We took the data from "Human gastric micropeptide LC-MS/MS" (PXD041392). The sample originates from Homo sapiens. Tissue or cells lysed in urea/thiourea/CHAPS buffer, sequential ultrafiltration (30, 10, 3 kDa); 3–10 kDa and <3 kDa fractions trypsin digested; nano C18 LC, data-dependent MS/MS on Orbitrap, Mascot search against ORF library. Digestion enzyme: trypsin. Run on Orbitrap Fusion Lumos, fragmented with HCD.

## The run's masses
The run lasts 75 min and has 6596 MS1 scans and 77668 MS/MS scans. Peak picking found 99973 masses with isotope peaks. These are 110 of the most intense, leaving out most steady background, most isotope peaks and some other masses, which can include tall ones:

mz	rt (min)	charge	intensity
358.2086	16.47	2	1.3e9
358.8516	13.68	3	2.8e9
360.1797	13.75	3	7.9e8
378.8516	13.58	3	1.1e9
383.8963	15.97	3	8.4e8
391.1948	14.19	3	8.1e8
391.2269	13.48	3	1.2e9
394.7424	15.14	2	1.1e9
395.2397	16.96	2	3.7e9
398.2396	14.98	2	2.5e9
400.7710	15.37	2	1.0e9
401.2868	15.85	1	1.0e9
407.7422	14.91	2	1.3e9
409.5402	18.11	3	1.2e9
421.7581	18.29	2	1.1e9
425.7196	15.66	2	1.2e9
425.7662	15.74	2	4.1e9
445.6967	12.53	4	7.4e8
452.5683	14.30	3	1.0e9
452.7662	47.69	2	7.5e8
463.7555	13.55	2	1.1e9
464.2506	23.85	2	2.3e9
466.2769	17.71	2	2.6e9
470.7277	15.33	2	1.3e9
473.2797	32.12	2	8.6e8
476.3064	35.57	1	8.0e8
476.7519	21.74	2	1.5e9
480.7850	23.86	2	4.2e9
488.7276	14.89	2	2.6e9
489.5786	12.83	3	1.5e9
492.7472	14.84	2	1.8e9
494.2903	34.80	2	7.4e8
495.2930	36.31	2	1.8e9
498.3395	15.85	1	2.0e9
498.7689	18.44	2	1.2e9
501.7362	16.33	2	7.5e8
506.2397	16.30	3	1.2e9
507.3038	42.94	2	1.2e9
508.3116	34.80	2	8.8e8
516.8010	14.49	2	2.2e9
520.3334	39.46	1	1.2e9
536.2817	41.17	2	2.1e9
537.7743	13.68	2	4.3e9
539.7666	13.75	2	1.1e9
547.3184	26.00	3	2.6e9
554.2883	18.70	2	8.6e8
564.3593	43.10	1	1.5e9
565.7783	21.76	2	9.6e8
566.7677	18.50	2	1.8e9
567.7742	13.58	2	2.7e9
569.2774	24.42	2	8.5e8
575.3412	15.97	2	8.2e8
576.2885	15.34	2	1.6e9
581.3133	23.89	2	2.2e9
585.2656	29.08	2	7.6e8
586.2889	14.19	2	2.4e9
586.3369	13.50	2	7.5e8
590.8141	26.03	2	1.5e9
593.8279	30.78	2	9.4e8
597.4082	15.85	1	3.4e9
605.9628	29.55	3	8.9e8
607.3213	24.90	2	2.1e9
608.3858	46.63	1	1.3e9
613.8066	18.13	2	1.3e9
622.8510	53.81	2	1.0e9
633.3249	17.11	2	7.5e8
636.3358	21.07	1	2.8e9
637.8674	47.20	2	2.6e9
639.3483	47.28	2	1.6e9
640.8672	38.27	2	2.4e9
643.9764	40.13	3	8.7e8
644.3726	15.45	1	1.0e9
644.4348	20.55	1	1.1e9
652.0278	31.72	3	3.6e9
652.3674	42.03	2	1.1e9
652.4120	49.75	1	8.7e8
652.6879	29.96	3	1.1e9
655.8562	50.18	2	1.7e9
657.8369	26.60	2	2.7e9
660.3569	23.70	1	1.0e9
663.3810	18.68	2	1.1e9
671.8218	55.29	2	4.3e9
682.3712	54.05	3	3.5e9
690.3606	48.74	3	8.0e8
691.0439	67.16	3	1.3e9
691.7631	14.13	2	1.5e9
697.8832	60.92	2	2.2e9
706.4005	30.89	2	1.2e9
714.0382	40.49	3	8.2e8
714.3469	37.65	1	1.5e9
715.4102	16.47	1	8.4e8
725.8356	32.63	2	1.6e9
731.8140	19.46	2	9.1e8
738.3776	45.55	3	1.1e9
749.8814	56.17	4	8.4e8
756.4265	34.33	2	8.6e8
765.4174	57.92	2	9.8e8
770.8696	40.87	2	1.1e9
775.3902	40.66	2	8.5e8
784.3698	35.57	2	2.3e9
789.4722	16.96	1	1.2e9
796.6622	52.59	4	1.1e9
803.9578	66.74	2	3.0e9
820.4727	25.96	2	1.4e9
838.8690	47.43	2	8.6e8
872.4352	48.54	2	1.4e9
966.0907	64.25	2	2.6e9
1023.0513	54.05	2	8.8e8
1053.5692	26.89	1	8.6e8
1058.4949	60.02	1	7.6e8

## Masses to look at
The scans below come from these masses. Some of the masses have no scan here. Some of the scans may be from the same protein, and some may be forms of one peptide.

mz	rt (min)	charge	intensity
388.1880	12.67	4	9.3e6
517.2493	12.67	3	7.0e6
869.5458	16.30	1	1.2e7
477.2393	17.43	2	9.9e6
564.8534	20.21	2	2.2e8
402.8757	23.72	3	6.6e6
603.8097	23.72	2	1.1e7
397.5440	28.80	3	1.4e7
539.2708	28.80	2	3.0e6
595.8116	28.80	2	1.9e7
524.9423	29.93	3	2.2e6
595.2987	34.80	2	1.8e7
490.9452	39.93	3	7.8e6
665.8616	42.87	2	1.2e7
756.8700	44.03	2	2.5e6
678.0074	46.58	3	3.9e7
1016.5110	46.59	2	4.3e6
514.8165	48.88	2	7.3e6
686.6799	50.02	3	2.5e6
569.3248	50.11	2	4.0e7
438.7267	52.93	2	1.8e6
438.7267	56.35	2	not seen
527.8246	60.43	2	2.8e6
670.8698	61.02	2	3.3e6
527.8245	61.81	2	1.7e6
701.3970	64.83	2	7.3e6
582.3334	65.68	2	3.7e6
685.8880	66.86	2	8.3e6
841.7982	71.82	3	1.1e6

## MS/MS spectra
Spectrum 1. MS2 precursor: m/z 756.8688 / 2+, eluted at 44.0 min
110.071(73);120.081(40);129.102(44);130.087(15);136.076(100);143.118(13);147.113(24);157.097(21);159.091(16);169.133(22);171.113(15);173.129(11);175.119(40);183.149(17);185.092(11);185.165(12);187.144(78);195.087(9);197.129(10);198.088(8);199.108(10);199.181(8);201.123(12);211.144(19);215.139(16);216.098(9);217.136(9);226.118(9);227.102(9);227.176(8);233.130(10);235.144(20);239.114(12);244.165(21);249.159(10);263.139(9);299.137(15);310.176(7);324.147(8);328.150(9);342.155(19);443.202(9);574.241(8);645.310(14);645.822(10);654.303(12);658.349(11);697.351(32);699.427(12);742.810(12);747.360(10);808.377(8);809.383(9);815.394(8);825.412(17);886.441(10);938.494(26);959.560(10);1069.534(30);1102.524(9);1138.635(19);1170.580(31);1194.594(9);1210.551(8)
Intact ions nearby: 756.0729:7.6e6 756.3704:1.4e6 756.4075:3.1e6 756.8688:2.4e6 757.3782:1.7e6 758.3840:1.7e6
Hits:
- FGHTMLQPFMFR isolated at M+1 (0.99)
From: Eosinophil peroxidase (EPX, P11678)
Peak identities: H immonium 110.07 | F immonium 120.08 | y1 175.12 | y5 697.35 | y9 1170.58 | y8 1069.53 | y7 938.49 | b3 342.16 | y6 825.41 | y10-18^2+ 645.31 | y10-17^2+ 645.82 | parent-18^2+ 747.36 | b4 443.20 | y6-17 M+1 809.38 | b3-18 324.15 | b7 815.39 | y6-17 808.38 | b5 574.24

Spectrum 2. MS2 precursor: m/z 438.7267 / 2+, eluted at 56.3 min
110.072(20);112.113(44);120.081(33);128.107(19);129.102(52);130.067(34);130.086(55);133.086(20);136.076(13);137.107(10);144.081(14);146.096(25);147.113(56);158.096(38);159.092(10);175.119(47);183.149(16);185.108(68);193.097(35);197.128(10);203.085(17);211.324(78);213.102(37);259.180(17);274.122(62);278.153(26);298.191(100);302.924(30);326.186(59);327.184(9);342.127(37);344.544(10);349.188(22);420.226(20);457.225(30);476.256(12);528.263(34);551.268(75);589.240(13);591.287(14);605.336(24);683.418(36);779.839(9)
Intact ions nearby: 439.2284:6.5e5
Hits:
- [Delta:H(2)C(2)]-LWMAAMK (0.85)
From: Glutathione S-transferase omega-1 (GSTO1, P78417)
Peak identities: a2 298.19 | y5 551.27 | internal MAA 274.12 | b2 326.19 | y1 147.11 | y1-17 130.09 | y1-18 129.10 | a1 112.11 | b4 528.26 | b3 457.23 | y2 278.15 | y3 349.19 | y4 420.23 | W immonium 159.09

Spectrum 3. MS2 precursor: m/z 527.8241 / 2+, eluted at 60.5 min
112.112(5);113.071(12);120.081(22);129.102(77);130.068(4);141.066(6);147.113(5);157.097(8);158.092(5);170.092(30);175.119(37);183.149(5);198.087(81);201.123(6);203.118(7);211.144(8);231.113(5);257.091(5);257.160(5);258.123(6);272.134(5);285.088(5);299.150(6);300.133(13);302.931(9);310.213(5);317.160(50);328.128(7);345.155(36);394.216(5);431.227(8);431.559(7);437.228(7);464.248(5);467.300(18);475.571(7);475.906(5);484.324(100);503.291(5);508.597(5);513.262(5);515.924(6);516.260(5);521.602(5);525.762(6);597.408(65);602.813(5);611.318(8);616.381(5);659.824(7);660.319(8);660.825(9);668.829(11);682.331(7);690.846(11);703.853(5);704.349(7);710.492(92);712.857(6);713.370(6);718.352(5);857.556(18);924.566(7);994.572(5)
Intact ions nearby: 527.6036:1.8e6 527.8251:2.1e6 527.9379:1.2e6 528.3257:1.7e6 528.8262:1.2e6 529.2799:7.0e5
Hits:
- [Delta:H(2)C(2)]-NGFLLPLVR (0.85)
From: Eosinophil peroxidase (EPX, P11678)
Peak identities: y4 484.32 | y6 710.49 | b2 198.09 | y5 597.41 | a3 317.16 | y1 175.12 | b3 345.16 | a2 170.09 | F immonium 120.08 | y7 857.56 | y4-17 467.30 | a1 113.07 | internal LP 211.14 | b3-17 328.13 | b1 141.07 | internal PLV 310.21 | internal LP-28 183.15 | y2-17 257.16 | y1-17 158.09

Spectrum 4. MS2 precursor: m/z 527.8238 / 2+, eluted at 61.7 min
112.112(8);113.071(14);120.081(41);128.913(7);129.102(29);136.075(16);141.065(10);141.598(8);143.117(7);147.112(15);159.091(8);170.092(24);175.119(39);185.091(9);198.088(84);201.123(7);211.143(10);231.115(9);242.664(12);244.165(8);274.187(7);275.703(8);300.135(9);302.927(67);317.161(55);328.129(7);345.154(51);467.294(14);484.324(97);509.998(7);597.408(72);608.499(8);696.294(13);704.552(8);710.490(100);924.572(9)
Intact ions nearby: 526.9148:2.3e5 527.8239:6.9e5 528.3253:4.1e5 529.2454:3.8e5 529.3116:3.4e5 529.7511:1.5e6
Same precursor as scan 3. Shared peaks include that scan's b1, b2, b3, y1, y4, y5 and y6.
Hits:
- [Delta:H(2)C(2)]-NGFLLPLVR (0.85)
From: Eosinophil peroxidase (EPX, P11678)
Peak identities: y6 710.49 | y4 484.32 | b2 198.09 | y5 597.41 | a3 317.16 | b3 345.15 | F immonium 120.08 | y1 175.12 | a2 170.09 | y4-17 467.29 | a1 113.07 | y4^2+ 242.66 | b1 141.07 | internal LP 211.14 | b3-17 328.13 | y2 274.19

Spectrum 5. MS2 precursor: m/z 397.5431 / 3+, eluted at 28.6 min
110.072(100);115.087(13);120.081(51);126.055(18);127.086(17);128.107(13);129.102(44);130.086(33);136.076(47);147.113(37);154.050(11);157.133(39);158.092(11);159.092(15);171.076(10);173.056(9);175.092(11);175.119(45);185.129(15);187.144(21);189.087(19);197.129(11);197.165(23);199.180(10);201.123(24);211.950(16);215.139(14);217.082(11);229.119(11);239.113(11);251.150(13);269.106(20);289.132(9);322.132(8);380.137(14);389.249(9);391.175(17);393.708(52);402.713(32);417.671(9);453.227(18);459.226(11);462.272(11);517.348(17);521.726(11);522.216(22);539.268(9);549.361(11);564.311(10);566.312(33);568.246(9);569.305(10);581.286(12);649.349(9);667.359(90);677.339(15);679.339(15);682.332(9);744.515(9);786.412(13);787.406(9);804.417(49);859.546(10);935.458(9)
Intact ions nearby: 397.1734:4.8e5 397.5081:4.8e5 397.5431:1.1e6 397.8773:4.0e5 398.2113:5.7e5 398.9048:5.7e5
Hits:
- LAAMHTLFMR (0.99)
From: Eosinophil peroxidase (EPX, P11678)
Peak identities: H immonium 110.07 | y5 667.36 | y6-18^2+ 393.71 | F immonium 120.08 | y6 804.42 | y1 175.12 | a2 157.13 | y4 566.31 | y6^2+ 402.71 | internal TL-28 187.14 | internal MH 269.11 | y3 453.23 | b2 185.13 | internal TL 215.14 | y6-18 786.41 | y7-18^2+ 459.23 | internal TL-18 197.13 | internal HT 239.11 | y1-17 158.09 | y7 935.46 | y5-18 649.35 | y2-17 289.13 | y9^2+ 539.27

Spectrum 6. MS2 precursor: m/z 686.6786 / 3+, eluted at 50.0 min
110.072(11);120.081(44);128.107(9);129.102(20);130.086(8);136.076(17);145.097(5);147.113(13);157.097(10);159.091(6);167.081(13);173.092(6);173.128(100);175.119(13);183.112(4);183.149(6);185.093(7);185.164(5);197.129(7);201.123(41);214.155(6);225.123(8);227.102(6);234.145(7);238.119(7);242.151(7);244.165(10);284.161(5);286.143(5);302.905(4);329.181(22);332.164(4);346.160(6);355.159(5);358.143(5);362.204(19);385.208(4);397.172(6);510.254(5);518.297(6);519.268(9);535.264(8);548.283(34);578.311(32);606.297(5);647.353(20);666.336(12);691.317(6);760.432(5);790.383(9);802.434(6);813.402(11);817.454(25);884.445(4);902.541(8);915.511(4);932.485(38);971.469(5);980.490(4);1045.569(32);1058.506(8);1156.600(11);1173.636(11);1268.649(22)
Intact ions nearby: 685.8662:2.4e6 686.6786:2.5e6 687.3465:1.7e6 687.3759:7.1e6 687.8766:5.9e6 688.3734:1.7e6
Hits:
- [Delta:H(2)C(2)]-ASAPNSHVPLSSAFFASWR (0.85)
From: Eosinophil peroxidase (EPX, P11678)
Peak identities: F immonium 120.08 | y11 1268.65 | y1 175.12 | b2-18 167.08 | y5 666.34 | y6 813.40 | H immonium 110.07 | a2 157.10 | b8 790.38 | y4 519.27 | y9 1058.51 | internal PNSHV 535.26 | b2 185.09 | b3-18 238.12 | W immonium 159.09 | b7 691.32 | b7^2+ 346.16 | y8 971.47 | y7 884.45 | internal PLSS 385.21

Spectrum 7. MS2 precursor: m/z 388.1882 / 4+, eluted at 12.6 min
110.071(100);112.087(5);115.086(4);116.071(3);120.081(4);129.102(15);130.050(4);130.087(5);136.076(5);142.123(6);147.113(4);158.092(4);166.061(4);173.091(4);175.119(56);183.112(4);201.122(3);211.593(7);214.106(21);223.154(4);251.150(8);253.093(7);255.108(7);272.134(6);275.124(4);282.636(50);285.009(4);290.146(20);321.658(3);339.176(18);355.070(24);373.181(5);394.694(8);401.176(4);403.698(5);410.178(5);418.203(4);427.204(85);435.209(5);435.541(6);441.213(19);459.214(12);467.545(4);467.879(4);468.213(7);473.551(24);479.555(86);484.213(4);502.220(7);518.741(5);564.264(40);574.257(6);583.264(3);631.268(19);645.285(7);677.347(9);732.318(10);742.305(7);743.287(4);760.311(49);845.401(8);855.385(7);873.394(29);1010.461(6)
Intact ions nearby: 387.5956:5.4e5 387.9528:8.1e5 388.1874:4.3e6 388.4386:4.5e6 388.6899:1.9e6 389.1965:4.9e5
Hits:
- LDRETEELHHDR (0.99)
From: Endothelial differentiation-related factor 1 (EDF1, O60869)
Peak identities: H immonium 110.07 | y11^3+ 479.56 | y3 427.20 | y1 175.12 | y4^2+ 282.64 | y4 564.26 | b7 873.39 | y3^2+ 214.11 | y2 290.15 | y10^3+ 441.21 | y5^2+ 339.18 | b11^3+ 459.21 | y5 677.35 | a7 845.40 | internal LH 251.15 | y6-18^2+ 394.69 | b7-18 855.39 | internal HD 253.09 | y9-18^2+ 574.26 | y2-18 272.13 | y6^2+ 403.70 | y3-17 410.18 | R-17 immonium 112.09 | y8^2+ 518.74 | y1-17 158.09 | internal LH-28 223.15 | internal HH 275.12 | internal DRE 401.18 | y9^2+ 583.26 | a2 201.12

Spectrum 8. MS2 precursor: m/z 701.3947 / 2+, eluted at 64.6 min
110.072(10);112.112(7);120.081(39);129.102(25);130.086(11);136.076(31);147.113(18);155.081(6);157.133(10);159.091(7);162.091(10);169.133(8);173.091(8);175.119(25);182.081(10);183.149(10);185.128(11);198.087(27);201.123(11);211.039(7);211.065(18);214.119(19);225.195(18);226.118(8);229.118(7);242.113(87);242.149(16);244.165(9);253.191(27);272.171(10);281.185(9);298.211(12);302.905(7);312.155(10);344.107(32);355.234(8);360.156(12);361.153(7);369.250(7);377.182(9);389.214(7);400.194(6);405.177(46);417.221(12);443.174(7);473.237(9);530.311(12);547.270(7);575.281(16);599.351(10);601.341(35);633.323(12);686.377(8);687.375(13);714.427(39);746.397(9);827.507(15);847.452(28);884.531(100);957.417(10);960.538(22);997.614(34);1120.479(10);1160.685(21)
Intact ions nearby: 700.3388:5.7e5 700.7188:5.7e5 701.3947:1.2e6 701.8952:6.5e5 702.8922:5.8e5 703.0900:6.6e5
Hits:
- [Delta:H(2)C(2)]-TNYLGLLAINQR (0.85)
From: Eosinophil peroxidase (EPX, P11678)
Peak identities: y8 884.53 | b2 242.11 | b3 405.18 | y6 714.43 | y5 601.34 | y9 997.61 | Y immonium 136.08 | y1 175.12 | y10 1160.69 | a2 214.12 | b5 575.28 | y7 827.51 | y4 530.31 | internal LLA 298.21 | y3 417.22 | internal LA 185.13 | internal LA-28 157.13 | a3 377.18 | internal GLLA 355.23 | y3-17 400.19

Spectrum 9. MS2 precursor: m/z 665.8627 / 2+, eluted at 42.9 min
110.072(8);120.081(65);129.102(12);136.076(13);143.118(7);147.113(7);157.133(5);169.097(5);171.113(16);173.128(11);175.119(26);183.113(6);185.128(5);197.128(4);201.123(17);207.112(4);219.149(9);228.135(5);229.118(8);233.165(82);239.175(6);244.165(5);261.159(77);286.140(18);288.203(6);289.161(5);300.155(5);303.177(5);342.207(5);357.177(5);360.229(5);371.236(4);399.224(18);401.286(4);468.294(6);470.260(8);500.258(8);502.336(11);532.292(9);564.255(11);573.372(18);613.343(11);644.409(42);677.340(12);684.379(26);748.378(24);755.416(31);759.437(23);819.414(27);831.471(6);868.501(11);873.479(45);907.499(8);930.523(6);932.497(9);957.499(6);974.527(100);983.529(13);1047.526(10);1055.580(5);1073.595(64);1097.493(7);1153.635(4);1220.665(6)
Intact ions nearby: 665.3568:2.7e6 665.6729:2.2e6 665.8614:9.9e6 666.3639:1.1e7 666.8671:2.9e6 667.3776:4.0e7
Hits:
- IGLDLAALNM[Oxidation]QR (0.99)
From: Eosinophil peroxidase (EPX, P11678)
Peak identities: y7-64 755.42 | y7 819.41 | y6-64 684.38 | y1 175.12 | y6 748.38 | b4 399.22 | b2 171.11 | y9-64 983.53 | y5 677.34 | y4 564.26 | y8-64 868.50 | y5-64 613.34 | y9 1047.53 | y8 932.50 | y4-64 500.26 | a2 143.12 | y2 303.18 | y11-64 1153.64

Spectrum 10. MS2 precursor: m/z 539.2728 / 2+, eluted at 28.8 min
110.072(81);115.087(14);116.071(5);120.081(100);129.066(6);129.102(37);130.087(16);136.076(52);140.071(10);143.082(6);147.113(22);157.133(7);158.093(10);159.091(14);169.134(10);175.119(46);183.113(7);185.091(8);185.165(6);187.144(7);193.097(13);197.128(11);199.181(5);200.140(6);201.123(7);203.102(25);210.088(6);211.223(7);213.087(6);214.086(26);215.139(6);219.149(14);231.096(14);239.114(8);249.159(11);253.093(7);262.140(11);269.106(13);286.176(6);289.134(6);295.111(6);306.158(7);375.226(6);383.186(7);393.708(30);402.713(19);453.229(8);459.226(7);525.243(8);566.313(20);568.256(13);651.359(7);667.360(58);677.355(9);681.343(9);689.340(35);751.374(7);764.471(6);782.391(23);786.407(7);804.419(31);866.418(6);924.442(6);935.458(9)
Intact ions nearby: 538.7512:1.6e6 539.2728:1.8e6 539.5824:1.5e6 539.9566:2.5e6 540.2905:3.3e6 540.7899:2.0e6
Against scan 5, this peptide measures about 113.08 Da lighter. The two peak together, so the shorter may have broken off the longer in the ion source. Shared peaks include that scan's y1, y3, y4, y5, y6, y6^2+ and y7.
Hits:
- AAMHTLFMR (0.99)
From: Eosinophil peroxidase (EPX, P11678)
Peak identities: F immonium 120.08 | H immonium 110.07 | y5 667.36 | y1 175.12 | y6 804.42 | y6-18^2+ 393.71 | y4 566.31 | y6^2+ 402.71 | a2 115.09 | internal MH 269.11 | internal TL-18 197.13 | y1-17 158.09 | y7 935.46 | internal HT 239.11 | y3 453.23 | y6-18 786.41 | y7-18^2+ 459.23 | internal TL-28 187.14 | y2 306.16 | b2 143.08 | internal TL 215.14 | y2-17 289.13

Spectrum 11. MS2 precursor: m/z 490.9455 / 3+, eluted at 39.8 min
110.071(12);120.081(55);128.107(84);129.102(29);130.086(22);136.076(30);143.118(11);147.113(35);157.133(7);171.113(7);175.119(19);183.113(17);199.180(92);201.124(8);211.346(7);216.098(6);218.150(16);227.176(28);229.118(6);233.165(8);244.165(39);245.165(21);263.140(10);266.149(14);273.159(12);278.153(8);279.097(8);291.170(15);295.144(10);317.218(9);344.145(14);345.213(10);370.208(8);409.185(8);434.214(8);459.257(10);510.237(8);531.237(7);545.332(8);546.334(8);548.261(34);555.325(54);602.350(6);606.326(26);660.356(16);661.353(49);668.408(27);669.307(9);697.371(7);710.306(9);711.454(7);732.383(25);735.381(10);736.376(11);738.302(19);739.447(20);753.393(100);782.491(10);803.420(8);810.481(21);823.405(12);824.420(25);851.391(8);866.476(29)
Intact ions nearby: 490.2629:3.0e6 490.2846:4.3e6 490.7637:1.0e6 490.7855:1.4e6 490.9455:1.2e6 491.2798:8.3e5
Hits:
- RIGLDLAALNMQR (0.99)
From: Eosinophil peroxidase (EPX, P11678)
Peak identities: b5 555.33 | y4 548.26 | b6 668.41 | y6 732.38 | b8 810.48 | b7 739.45 | y1 175.12 | a8 782.49 | y3 434.21 | internal AALN 370.21 | y7 803.42 | y4-17 531.24 | a7 711.45
Likely interfering peptide: ILFFNTPK, charge 2, m/z 490.28; its peaks: y1 147.11 | b2 227.18 | y2 244.17 | y3 345.21 | y4 459.26 | y5 606.33 | y6 753.39 | y7 866.48

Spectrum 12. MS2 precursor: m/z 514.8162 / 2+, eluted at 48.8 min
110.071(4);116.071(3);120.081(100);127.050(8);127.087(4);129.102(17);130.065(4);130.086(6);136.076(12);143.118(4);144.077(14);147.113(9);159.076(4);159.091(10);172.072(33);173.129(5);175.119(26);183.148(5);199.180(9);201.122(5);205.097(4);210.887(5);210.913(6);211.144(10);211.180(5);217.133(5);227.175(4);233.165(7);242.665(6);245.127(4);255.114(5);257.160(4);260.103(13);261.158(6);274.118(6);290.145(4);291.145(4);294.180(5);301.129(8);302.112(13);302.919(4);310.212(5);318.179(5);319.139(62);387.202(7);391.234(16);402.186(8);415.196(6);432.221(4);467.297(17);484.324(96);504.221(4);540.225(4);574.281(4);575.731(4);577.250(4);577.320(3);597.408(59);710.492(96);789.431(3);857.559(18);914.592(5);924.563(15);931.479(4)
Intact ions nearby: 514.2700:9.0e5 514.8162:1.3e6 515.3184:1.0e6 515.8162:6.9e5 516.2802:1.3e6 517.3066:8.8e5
Against scan 4, the neutral mass is about 26.02 Da lighter. Shared peaks include that scan's y1, y4, y4^2+, y5 and y6. Moved by the same mass: that scan's b2 to 172.07, b3 to 319.14.
Hits:
- NGFLLPLVR (0.99)
From: Eosinophil peroxidase (EPX, P11678)
Peak identities: F immonium 120.08 | y4 484.32 | y6 710.49 | b3 319.14 | y5 597.41 | b2 172.07 | y1 175.12 | y7 857.56 | y4-17 467.30 | a2 144.08 | b3-17 302.11 | internal LP 211.14 | internal LL-28 199.18 | b3-18 301.13 | internal FL-28 233.17 | internal FL 261.16 | b4-17 415.20 | y4^2+ 242.67 | internal GFL 318.18 | internal LP-28 183.15 | internal PLV 310.21 | y2-17 257.16 | a3 291.15 | internal GF 205.10 | b4 432.22 | internal LL 227.18

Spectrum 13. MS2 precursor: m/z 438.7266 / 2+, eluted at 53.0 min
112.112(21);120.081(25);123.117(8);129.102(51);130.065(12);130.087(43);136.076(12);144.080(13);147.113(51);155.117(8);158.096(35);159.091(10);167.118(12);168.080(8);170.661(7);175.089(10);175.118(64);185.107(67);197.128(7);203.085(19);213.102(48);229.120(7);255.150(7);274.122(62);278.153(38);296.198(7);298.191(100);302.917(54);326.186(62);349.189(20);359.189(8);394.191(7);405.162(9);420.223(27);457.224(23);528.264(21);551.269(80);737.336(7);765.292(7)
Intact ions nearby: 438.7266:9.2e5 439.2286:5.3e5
The same precursor as scan 2, but 3 min earlier. Shared peaks include scan 2's b2, b3, b4, y1, y2, y3, y4 and y5.
Hits:
- [Delta:H(2)C(2)]-LWMAAMK (0.90)
From: Glutathione S-transferase omega-1 (GSTO1, P78417)
Peak identities: a2 298.19 | y5 551.27 | internal MAA 274.12 | b2 326.19 | y1 147.11 | y1-18 129.10 | y1-17 130.09 | y2 278.15 | y4 420.22 | b3 457.22 | b4 528.26 | a1 112.11 | y3 349.19 | internal MA 203.09 | internal MA-28 175.09 | W immonium 159.09 | internal MAAM 405.16 | y6 737.34

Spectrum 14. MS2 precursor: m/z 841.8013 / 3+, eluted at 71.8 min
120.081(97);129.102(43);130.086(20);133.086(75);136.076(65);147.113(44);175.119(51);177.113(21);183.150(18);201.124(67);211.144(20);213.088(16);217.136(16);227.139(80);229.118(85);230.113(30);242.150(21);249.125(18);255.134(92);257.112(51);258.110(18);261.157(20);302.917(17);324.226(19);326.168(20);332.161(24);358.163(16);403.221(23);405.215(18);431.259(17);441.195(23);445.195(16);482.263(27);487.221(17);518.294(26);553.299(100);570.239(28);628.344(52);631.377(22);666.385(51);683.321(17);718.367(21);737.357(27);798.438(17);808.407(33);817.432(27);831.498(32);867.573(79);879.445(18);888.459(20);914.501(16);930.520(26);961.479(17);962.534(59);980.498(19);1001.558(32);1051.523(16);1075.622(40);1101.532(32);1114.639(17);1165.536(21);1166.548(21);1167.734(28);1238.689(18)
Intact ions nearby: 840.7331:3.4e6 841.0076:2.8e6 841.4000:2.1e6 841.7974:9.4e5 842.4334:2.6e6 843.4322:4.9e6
Hits:
- [Delta:H(2)C(2)]-VELNALMTDETISNVPILILGNK (0.40)
From: Small COPII coat GTPase SAR1A (SAR1A, Q9NR31), if the peptide is right
Peak identities: b5 553.30 | b2 255.13 | a2 227.14 | y8 867.57 | b6 666.39 | y1 147.11 | y1-18 129.10 | b4 482.26 | y2 261.16 | y1-17 130.09 | internal PIL 324.23 | y4 431.26

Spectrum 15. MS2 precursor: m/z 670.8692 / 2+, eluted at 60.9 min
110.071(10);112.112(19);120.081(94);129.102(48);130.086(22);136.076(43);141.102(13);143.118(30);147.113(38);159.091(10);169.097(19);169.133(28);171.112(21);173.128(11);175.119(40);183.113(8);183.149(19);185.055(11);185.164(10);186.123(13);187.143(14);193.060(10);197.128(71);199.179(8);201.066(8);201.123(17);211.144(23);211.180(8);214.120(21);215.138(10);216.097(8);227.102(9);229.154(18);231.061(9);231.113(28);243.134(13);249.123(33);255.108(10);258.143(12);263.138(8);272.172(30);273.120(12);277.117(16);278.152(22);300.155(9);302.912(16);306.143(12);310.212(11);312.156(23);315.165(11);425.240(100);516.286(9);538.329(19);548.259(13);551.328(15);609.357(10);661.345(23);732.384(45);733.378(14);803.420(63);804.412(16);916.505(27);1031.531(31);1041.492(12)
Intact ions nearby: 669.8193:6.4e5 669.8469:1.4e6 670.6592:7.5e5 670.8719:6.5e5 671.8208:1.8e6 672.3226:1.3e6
Compared with scan 11, the neutral mass is about 130.09 Da lighter. Shared peaks include that scan's y1, y4, y6 and y7. Moved by the same mass: scan 11's b5 to 425.24 (b4 here), b6 to 538.33 (b5 here), b7 to 609.36 (b6 here).
Hits:
- [Delta:H(2)C(2)]-IGLDLAALNMQR (0.85)
From: Eosinophil peroxidase (EPX, P11678)
Peak identities: b4 425.24 | b2 197.13 | y7 803.42 | y6 732.38 | y1 175.12 | y9 1031.53 | a2 169.13 | y8 916.51 | y5 661.35 | b5 538.33 | a1 112.11 | y4 548.26 | b3 310.21 | b6 609.36 | internal DLA 300.16

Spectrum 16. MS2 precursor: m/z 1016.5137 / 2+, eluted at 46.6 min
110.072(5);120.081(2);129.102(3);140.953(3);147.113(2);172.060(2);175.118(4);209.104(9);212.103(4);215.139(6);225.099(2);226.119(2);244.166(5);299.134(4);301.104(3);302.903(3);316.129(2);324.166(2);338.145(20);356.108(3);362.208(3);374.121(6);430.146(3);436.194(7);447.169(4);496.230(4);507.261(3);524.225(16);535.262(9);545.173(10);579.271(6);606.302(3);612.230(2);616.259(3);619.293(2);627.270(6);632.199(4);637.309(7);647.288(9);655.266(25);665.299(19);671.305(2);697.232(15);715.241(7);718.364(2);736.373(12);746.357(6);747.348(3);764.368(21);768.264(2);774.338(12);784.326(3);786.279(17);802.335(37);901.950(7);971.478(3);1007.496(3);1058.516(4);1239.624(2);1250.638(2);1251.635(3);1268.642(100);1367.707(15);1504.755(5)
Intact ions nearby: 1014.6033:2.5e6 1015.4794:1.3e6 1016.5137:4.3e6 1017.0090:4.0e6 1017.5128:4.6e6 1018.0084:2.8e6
Relative to scan 6, the neutral mass is about 26.00 Da lighter. Shared peaks include scan 6's y1, y8 and y11. Shifted by that mass: scan 6's b7 to 665.30, b8 to 764.37.
Hits:
- ASAPNSHVPLSSAFFASWR (0.90)
From: Eosinophil peroxidase (EPX, P11678)
Peak identities: y11 1268.64 | b8 764.37 | b7 665.30 | y12 1367.71 | a8 736.37 | b7-18 647.29 | internal PNSHV 535.26 | y16^2+ 901.95 | a7 637.31 | internal PNSH 436.19 | b8-18 746.36 | H immonium 110.07 | y13 1504.76 | internal PNS 299.13 | b3-18 212.10 | y1 175.12 | b8-17 747.35 | parent-18^2+ 1007.50 | y8 971.48 | y11-18 M+1 1251.64 | F immonium 120.08 | internal SHV 324.17 | y11-18 1250.64 | internal SH 225.10

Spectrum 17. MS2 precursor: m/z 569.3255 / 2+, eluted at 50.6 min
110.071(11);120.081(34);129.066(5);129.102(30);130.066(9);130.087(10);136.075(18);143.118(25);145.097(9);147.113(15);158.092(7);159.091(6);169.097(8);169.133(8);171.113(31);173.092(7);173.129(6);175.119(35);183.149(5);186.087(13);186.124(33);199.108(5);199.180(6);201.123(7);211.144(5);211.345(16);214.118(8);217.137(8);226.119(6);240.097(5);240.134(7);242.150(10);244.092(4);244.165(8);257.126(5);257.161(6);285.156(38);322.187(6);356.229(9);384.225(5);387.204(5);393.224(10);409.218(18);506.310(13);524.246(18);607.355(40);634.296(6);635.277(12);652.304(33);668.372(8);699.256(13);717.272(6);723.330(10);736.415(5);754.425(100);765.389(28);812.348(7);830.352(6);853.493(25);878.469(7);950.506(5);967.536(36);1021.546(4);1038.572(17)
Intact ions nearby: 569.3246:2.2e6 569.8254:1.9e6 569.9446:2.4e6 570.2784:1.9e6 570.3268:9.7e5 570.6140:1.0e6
Hits:
- VANVFTLAFR (0.99)
From: Eosinophil peroxidase (EPX, P11678)
Peak identities: y6 754.43 | y5 607.36 | b3 285.16 | y8 967.54 | y1 175.12 | F immonium 120.08 | internal NV-28 186.12 | b2 171.11 | y7 853.49 | a2 143.12 | y9 1038.57 | y4 506.31 | internal AN 186.09 | y3 393.22 | a4 356.23 | internal NV 214.12 | y1-17 158.09 | a3 257.16 | y2 322.19 | b4 384.23 | y8-17 950.51 | y6-18 736.42 | y9-17 1021.55

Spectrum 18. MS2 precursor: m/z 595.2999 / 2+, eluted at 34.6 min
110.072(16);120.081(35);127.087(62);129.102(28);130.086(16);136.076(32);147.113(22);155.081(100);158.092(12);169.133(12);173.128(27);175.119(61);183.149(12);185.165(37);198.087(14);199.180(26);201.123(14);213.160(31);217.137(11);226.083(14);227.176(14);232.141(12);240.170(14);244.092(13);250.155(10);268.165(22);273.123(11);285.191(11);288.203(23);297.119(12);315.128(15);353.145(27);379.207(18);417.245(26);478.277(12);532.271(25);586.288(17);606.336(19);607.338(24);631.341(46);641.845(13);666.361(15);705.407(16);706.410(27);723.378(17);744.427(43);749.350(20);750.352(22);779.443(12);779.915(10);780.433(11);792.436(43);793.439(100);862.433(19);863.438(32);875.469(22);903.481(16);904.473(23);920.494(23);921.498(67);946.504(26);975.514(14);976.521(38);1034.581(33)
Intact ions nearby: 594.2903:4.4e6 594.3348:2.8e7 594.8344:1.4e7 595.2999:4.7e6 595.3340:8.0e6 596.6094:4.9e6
Hits:
- QDAMLVDELR (0.99)
From: Eosinophil peroxidase (EPX, P11678)
Peak identities: y1 175.12 | y5 631.34 | y6 744.43 | y8 946.50 | y3 417.25 | y4 532.27 | y2 288.20 | y7 875.47 | parent-18^2+ 586.29 | b3 315.13 | b2-18 226.08 | b2 244.09 | b3-18 297.12 | y1-17 158.09
Likely interfering peptide: GPLQSVQVFGR, charge 2, m/z 594.33; its peaks: b2 155.08 | y2 232.14 | b3 268.17 | y3 379.21 | y4 478.28 | y5 606.34 | y6 705.41 | y7 792.44 | y8 920.49

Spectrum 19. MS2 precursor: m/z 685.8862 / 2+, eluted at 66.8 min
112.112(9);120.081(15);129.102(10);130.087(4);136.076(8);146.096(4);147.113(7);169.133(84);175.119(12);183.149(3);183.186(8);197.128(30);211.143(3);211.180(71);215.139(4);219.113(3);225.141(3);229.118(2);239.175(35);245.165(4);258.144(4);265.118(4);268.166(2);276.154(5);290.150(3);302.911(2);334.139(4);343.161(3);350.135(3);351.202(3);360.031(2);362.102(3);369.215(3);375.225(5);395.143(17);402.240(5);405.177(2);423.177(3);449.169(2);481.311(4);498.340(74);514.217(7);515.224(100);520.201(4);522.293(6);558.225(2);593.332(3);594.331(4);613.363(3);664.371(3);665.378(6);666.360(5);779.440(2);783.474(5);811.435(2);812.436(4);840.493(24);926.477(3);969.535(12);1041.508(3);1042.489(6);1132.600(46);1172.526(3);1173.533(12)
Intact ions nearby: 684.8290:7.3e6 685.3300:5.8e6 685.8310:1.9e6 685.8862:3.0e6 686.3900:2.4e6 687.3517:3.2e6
Hits:
- [Delta:H(2)C(2)]-IVYEGGIDPILR (0.85)
From: Eosinophil peroxidase (EPX, P11678)
Peak identities: y4 498.34 | a2 211.18 | y10 1132.60 | b2 239.18 | y8 840.49 | y9 969.54 | y1 175.12 | a1 112.11 | Y immonium 136.08 | b3 402.24 | y7 783.47 | y4-17 481.31 | internal PI-28 183.15 | y5 613.36 | internal PI 211.14 | internal GGID 343.16 | internal YEG 350.14 | internal ID 229.12

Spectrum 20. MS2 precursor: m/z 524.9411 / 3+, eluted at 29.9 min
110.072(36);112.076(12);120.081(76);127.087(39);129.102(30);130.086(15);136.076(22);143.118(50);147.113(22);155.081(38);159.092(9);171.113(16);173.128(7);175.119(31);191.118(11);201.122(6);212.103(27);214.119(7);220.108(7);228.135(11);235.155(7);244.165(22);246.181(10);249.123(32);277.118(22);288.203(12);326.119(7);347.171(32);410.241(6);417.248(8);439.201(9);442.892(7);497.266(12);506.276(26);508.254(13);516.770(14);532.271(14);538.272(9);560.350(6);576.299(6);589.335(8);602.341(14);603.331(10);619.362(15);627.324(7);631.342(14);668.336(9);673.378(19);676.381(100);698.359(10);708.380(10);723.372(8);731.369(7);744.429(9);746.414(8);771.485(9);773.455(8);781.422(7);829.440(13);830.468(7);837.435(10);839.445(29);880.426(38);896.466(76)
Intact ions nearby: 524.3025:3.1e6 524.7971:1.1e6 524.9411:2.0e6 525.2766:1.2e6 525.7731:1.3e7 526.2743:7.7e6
Against scan 18, the neutral mass is about 383.22 Da heavier. Recurring here: that scan's y1, y2, y3, y4, y5 and y6. Shifted by that mass: that scan's b3 to 698.36 (b6 here).
Hits:
- LNRQDAMLVDELR (0.90)
From: Eosinophil peroxidase (EPX, P11678)
Peak identities: y1 175.12 | y4 532.27 | y5 631.34 | y2 288.20 | b2 228.14 | b6 698.36 | y6 744.43 | y3 417.25 | b5 627.32
Likely interfering peptide: GPGYGIMSIR, charge 2, m/z 525.78; its peaks: b2 155.08 | b3 212.10 | y4 506.28 | y5 619.36 | y6 676.38 | y7 839.45 | y8 896.47

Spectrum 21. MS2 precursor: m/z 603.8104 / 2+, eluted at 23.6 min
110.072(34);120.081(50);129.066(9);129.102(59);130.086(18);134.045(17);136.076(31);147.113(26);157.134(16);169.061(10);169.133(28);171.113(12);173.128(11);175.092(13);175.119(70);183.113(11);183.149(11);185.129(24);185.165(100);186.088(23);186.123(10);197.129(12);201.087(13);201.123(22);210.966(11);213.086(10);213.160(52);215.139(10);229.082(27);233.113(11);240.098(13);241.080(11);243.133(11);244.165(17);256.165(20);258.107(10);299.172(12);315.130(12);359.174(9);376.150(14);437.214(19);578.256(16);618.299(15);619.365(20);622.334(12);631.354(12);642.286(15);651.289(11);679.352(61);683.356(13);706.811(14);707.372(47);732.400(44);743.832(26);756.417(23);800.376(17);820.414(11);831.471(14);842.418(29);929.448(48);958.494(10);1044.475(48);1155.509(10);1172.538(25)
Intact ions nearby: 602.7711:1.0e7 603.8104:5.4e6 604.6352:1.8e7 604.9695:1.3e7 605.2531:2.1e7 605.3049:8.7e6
Compared with scan 5, this peptide measures about 16.00 Da heavier. The peaks in common include that scan's b2 and y1. Moved by the same mass: scan 5's y5 to 683.36, y6 to 820.41.
Hits:
- LAAMHTLFM[Oxidation]R (0.98)
From: Eosinophil peroxidase (EPX, P11678)
Peak identities: y1 175.12 | F immonium 120.08 | H immonium 110.07 | b2 185.13 | y6-64 756.42 | b3 256.17 | a2 157.13 | y5 683.36 | y6 820.41 | y8-64 958.49
Likely interfering peptide: IVLGQEQDSYGGKFDR, charge 3, m/z 604.64; its peaks: b2 213.16 | y3 437.21 | y5 622.33 | y6 679.35 | y7 842.42 | y8 929.45 | y9 1044.48 | y10 1172.54

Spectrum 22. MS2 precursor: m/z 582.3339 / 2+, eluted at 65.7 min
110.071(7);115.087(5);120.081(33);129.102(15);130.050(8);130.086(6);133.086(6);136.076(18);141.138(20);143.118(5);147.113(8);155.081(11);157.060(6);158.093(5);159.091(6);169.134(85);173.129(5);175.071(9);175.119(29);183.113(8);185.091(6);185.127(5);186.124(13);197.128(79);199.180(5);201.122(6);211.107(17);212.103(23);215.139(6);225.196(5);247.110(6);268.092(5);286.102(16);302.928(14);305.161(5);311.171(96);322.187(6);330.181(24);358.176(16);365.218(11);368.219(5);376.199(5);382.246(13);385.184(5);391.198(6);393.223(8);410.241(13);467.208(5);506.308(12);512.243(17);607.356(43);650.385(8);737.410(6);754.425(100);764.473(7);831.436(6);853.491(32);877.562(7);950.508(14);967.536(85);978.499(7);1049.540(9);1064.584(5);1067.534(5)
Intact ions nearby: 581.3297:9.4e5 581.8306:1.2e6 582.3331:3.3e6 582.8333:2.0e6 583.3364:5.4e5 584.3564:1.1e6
Compared with scan 17, the neutral mass is about 26.02 Da heavier. The peaks in common include scan 17's y1, y2, y3, y4, y5, y6, y7 and y8. Shifted by that mass: that scan's b2 to 197.13, b3 to 311.17, b4 to 410.24.
Hits:
- [Delta:H(2)C(2)]-VANVFTLAFR (0.80)
From: Eosinophil peroxidase (EPX, P11678), if the peptide is right
Peak identities: y6 754.43 | b3 311.17 | a2 169.13 | y8 967.54 | b2 197.13 | y5 607.36 | F immonium 120.08 | y7 853.49 | y1 175.12 | y8-17 950.51 | b4 410.24 | a4 382.25 | y4 506.31 | y3 393.22 | internal TL 215.14 | y2 322.19 | y2-17 305.16 | y1-17 158.09 | y3-17 376.20 | internal LA 185.13

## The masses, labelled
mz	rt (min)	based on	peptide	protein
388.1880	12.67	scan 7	LDRETEELHHDR	EDF1
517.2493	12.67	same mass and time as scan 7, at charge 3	LDRETEELHHDR	EDF1
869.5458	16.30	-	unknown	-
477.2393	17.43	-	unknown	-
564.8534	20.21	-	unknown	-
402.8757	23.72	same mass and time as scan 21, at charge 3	LAAMHTLFM[Oxidation]R	EPX
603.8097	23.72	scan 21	LAAMHTLFM[Oxidation]R	EPX
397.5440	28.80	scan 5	LAAMHTLFMR	EPX
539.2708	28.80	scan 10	AAMHTLFMR	EPX
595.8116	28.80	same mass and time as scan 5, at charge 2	LAAMHTLFMR	EPX
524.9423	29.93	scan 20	LNRQDAMLVDELR	EPX
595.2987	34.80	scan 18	QDAMLVDELR	EPX
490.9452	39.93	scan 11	RIGLDLAALNMQR	EPX
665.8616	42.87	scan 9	IGLDLAALNM[Oxidation]QR	EPX
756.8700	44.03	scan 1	FGHTMLQPFMFR isolated at M+1	EPX
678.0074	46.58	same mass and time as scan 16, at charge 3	ASAPNSHVPLSSAFFASWR	EPX
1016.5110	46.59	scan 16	ASAPNSHVPLSSAFFASWR	EPX
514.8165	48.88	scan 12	NGFLLPLVR	EPX
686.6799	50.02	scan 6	[Delta:H(2)C(2)]-ASAPNSHVPLSSAFFASWR	EPX
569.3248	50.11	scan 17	VANVFTLAFR	EPX
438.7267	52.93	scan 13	[Delta:H(2)C(2)]-LWMAAMK	GSTO1
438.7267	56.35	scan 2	[Delta:H(2)C(2)]-LWMAAMK	GSTO1
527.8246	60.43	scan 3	[Delta:H(2)C(2)]-NGFLLPLVR	EPX
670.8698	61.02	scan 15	[Delta:H(2)C(2)]-IGLDLAALNMQR	EPX
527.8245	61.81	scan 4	[Delta:H(2)C(2)]-NGFLLPLVR	EPX
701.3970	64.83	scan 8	[Delta:H(2)C(2)]-TNYLGLLAINQR	EPX
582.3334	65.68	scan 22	[Delta:H(2)C(2)]-VANVFTLAFR (uncertain)	EPX, if the peptide is right
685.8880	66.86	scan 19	[Delta:H(2)C(2)]-IVYEGGIDPILR	EPX
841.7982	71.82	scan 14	[Delta:H(2)C(2)]-VELNALMTDETISNVPILILGNK (only a guess)	SAR1A, if the peptide is right

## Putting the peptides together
- Scans 1, 3, 4, 5, 6, 8, 9, 10, 11, 12, 15, 16, 17, 18, 19, 20 and 21: 12 peptides of Eosinophil peroxidase (EPX, P11678). These scans cover residues 192-200, 329-340, 384-393, 462-483, 490-520, 529-541 and 550-562 of its 715 residues. Scan 22 may belong here too.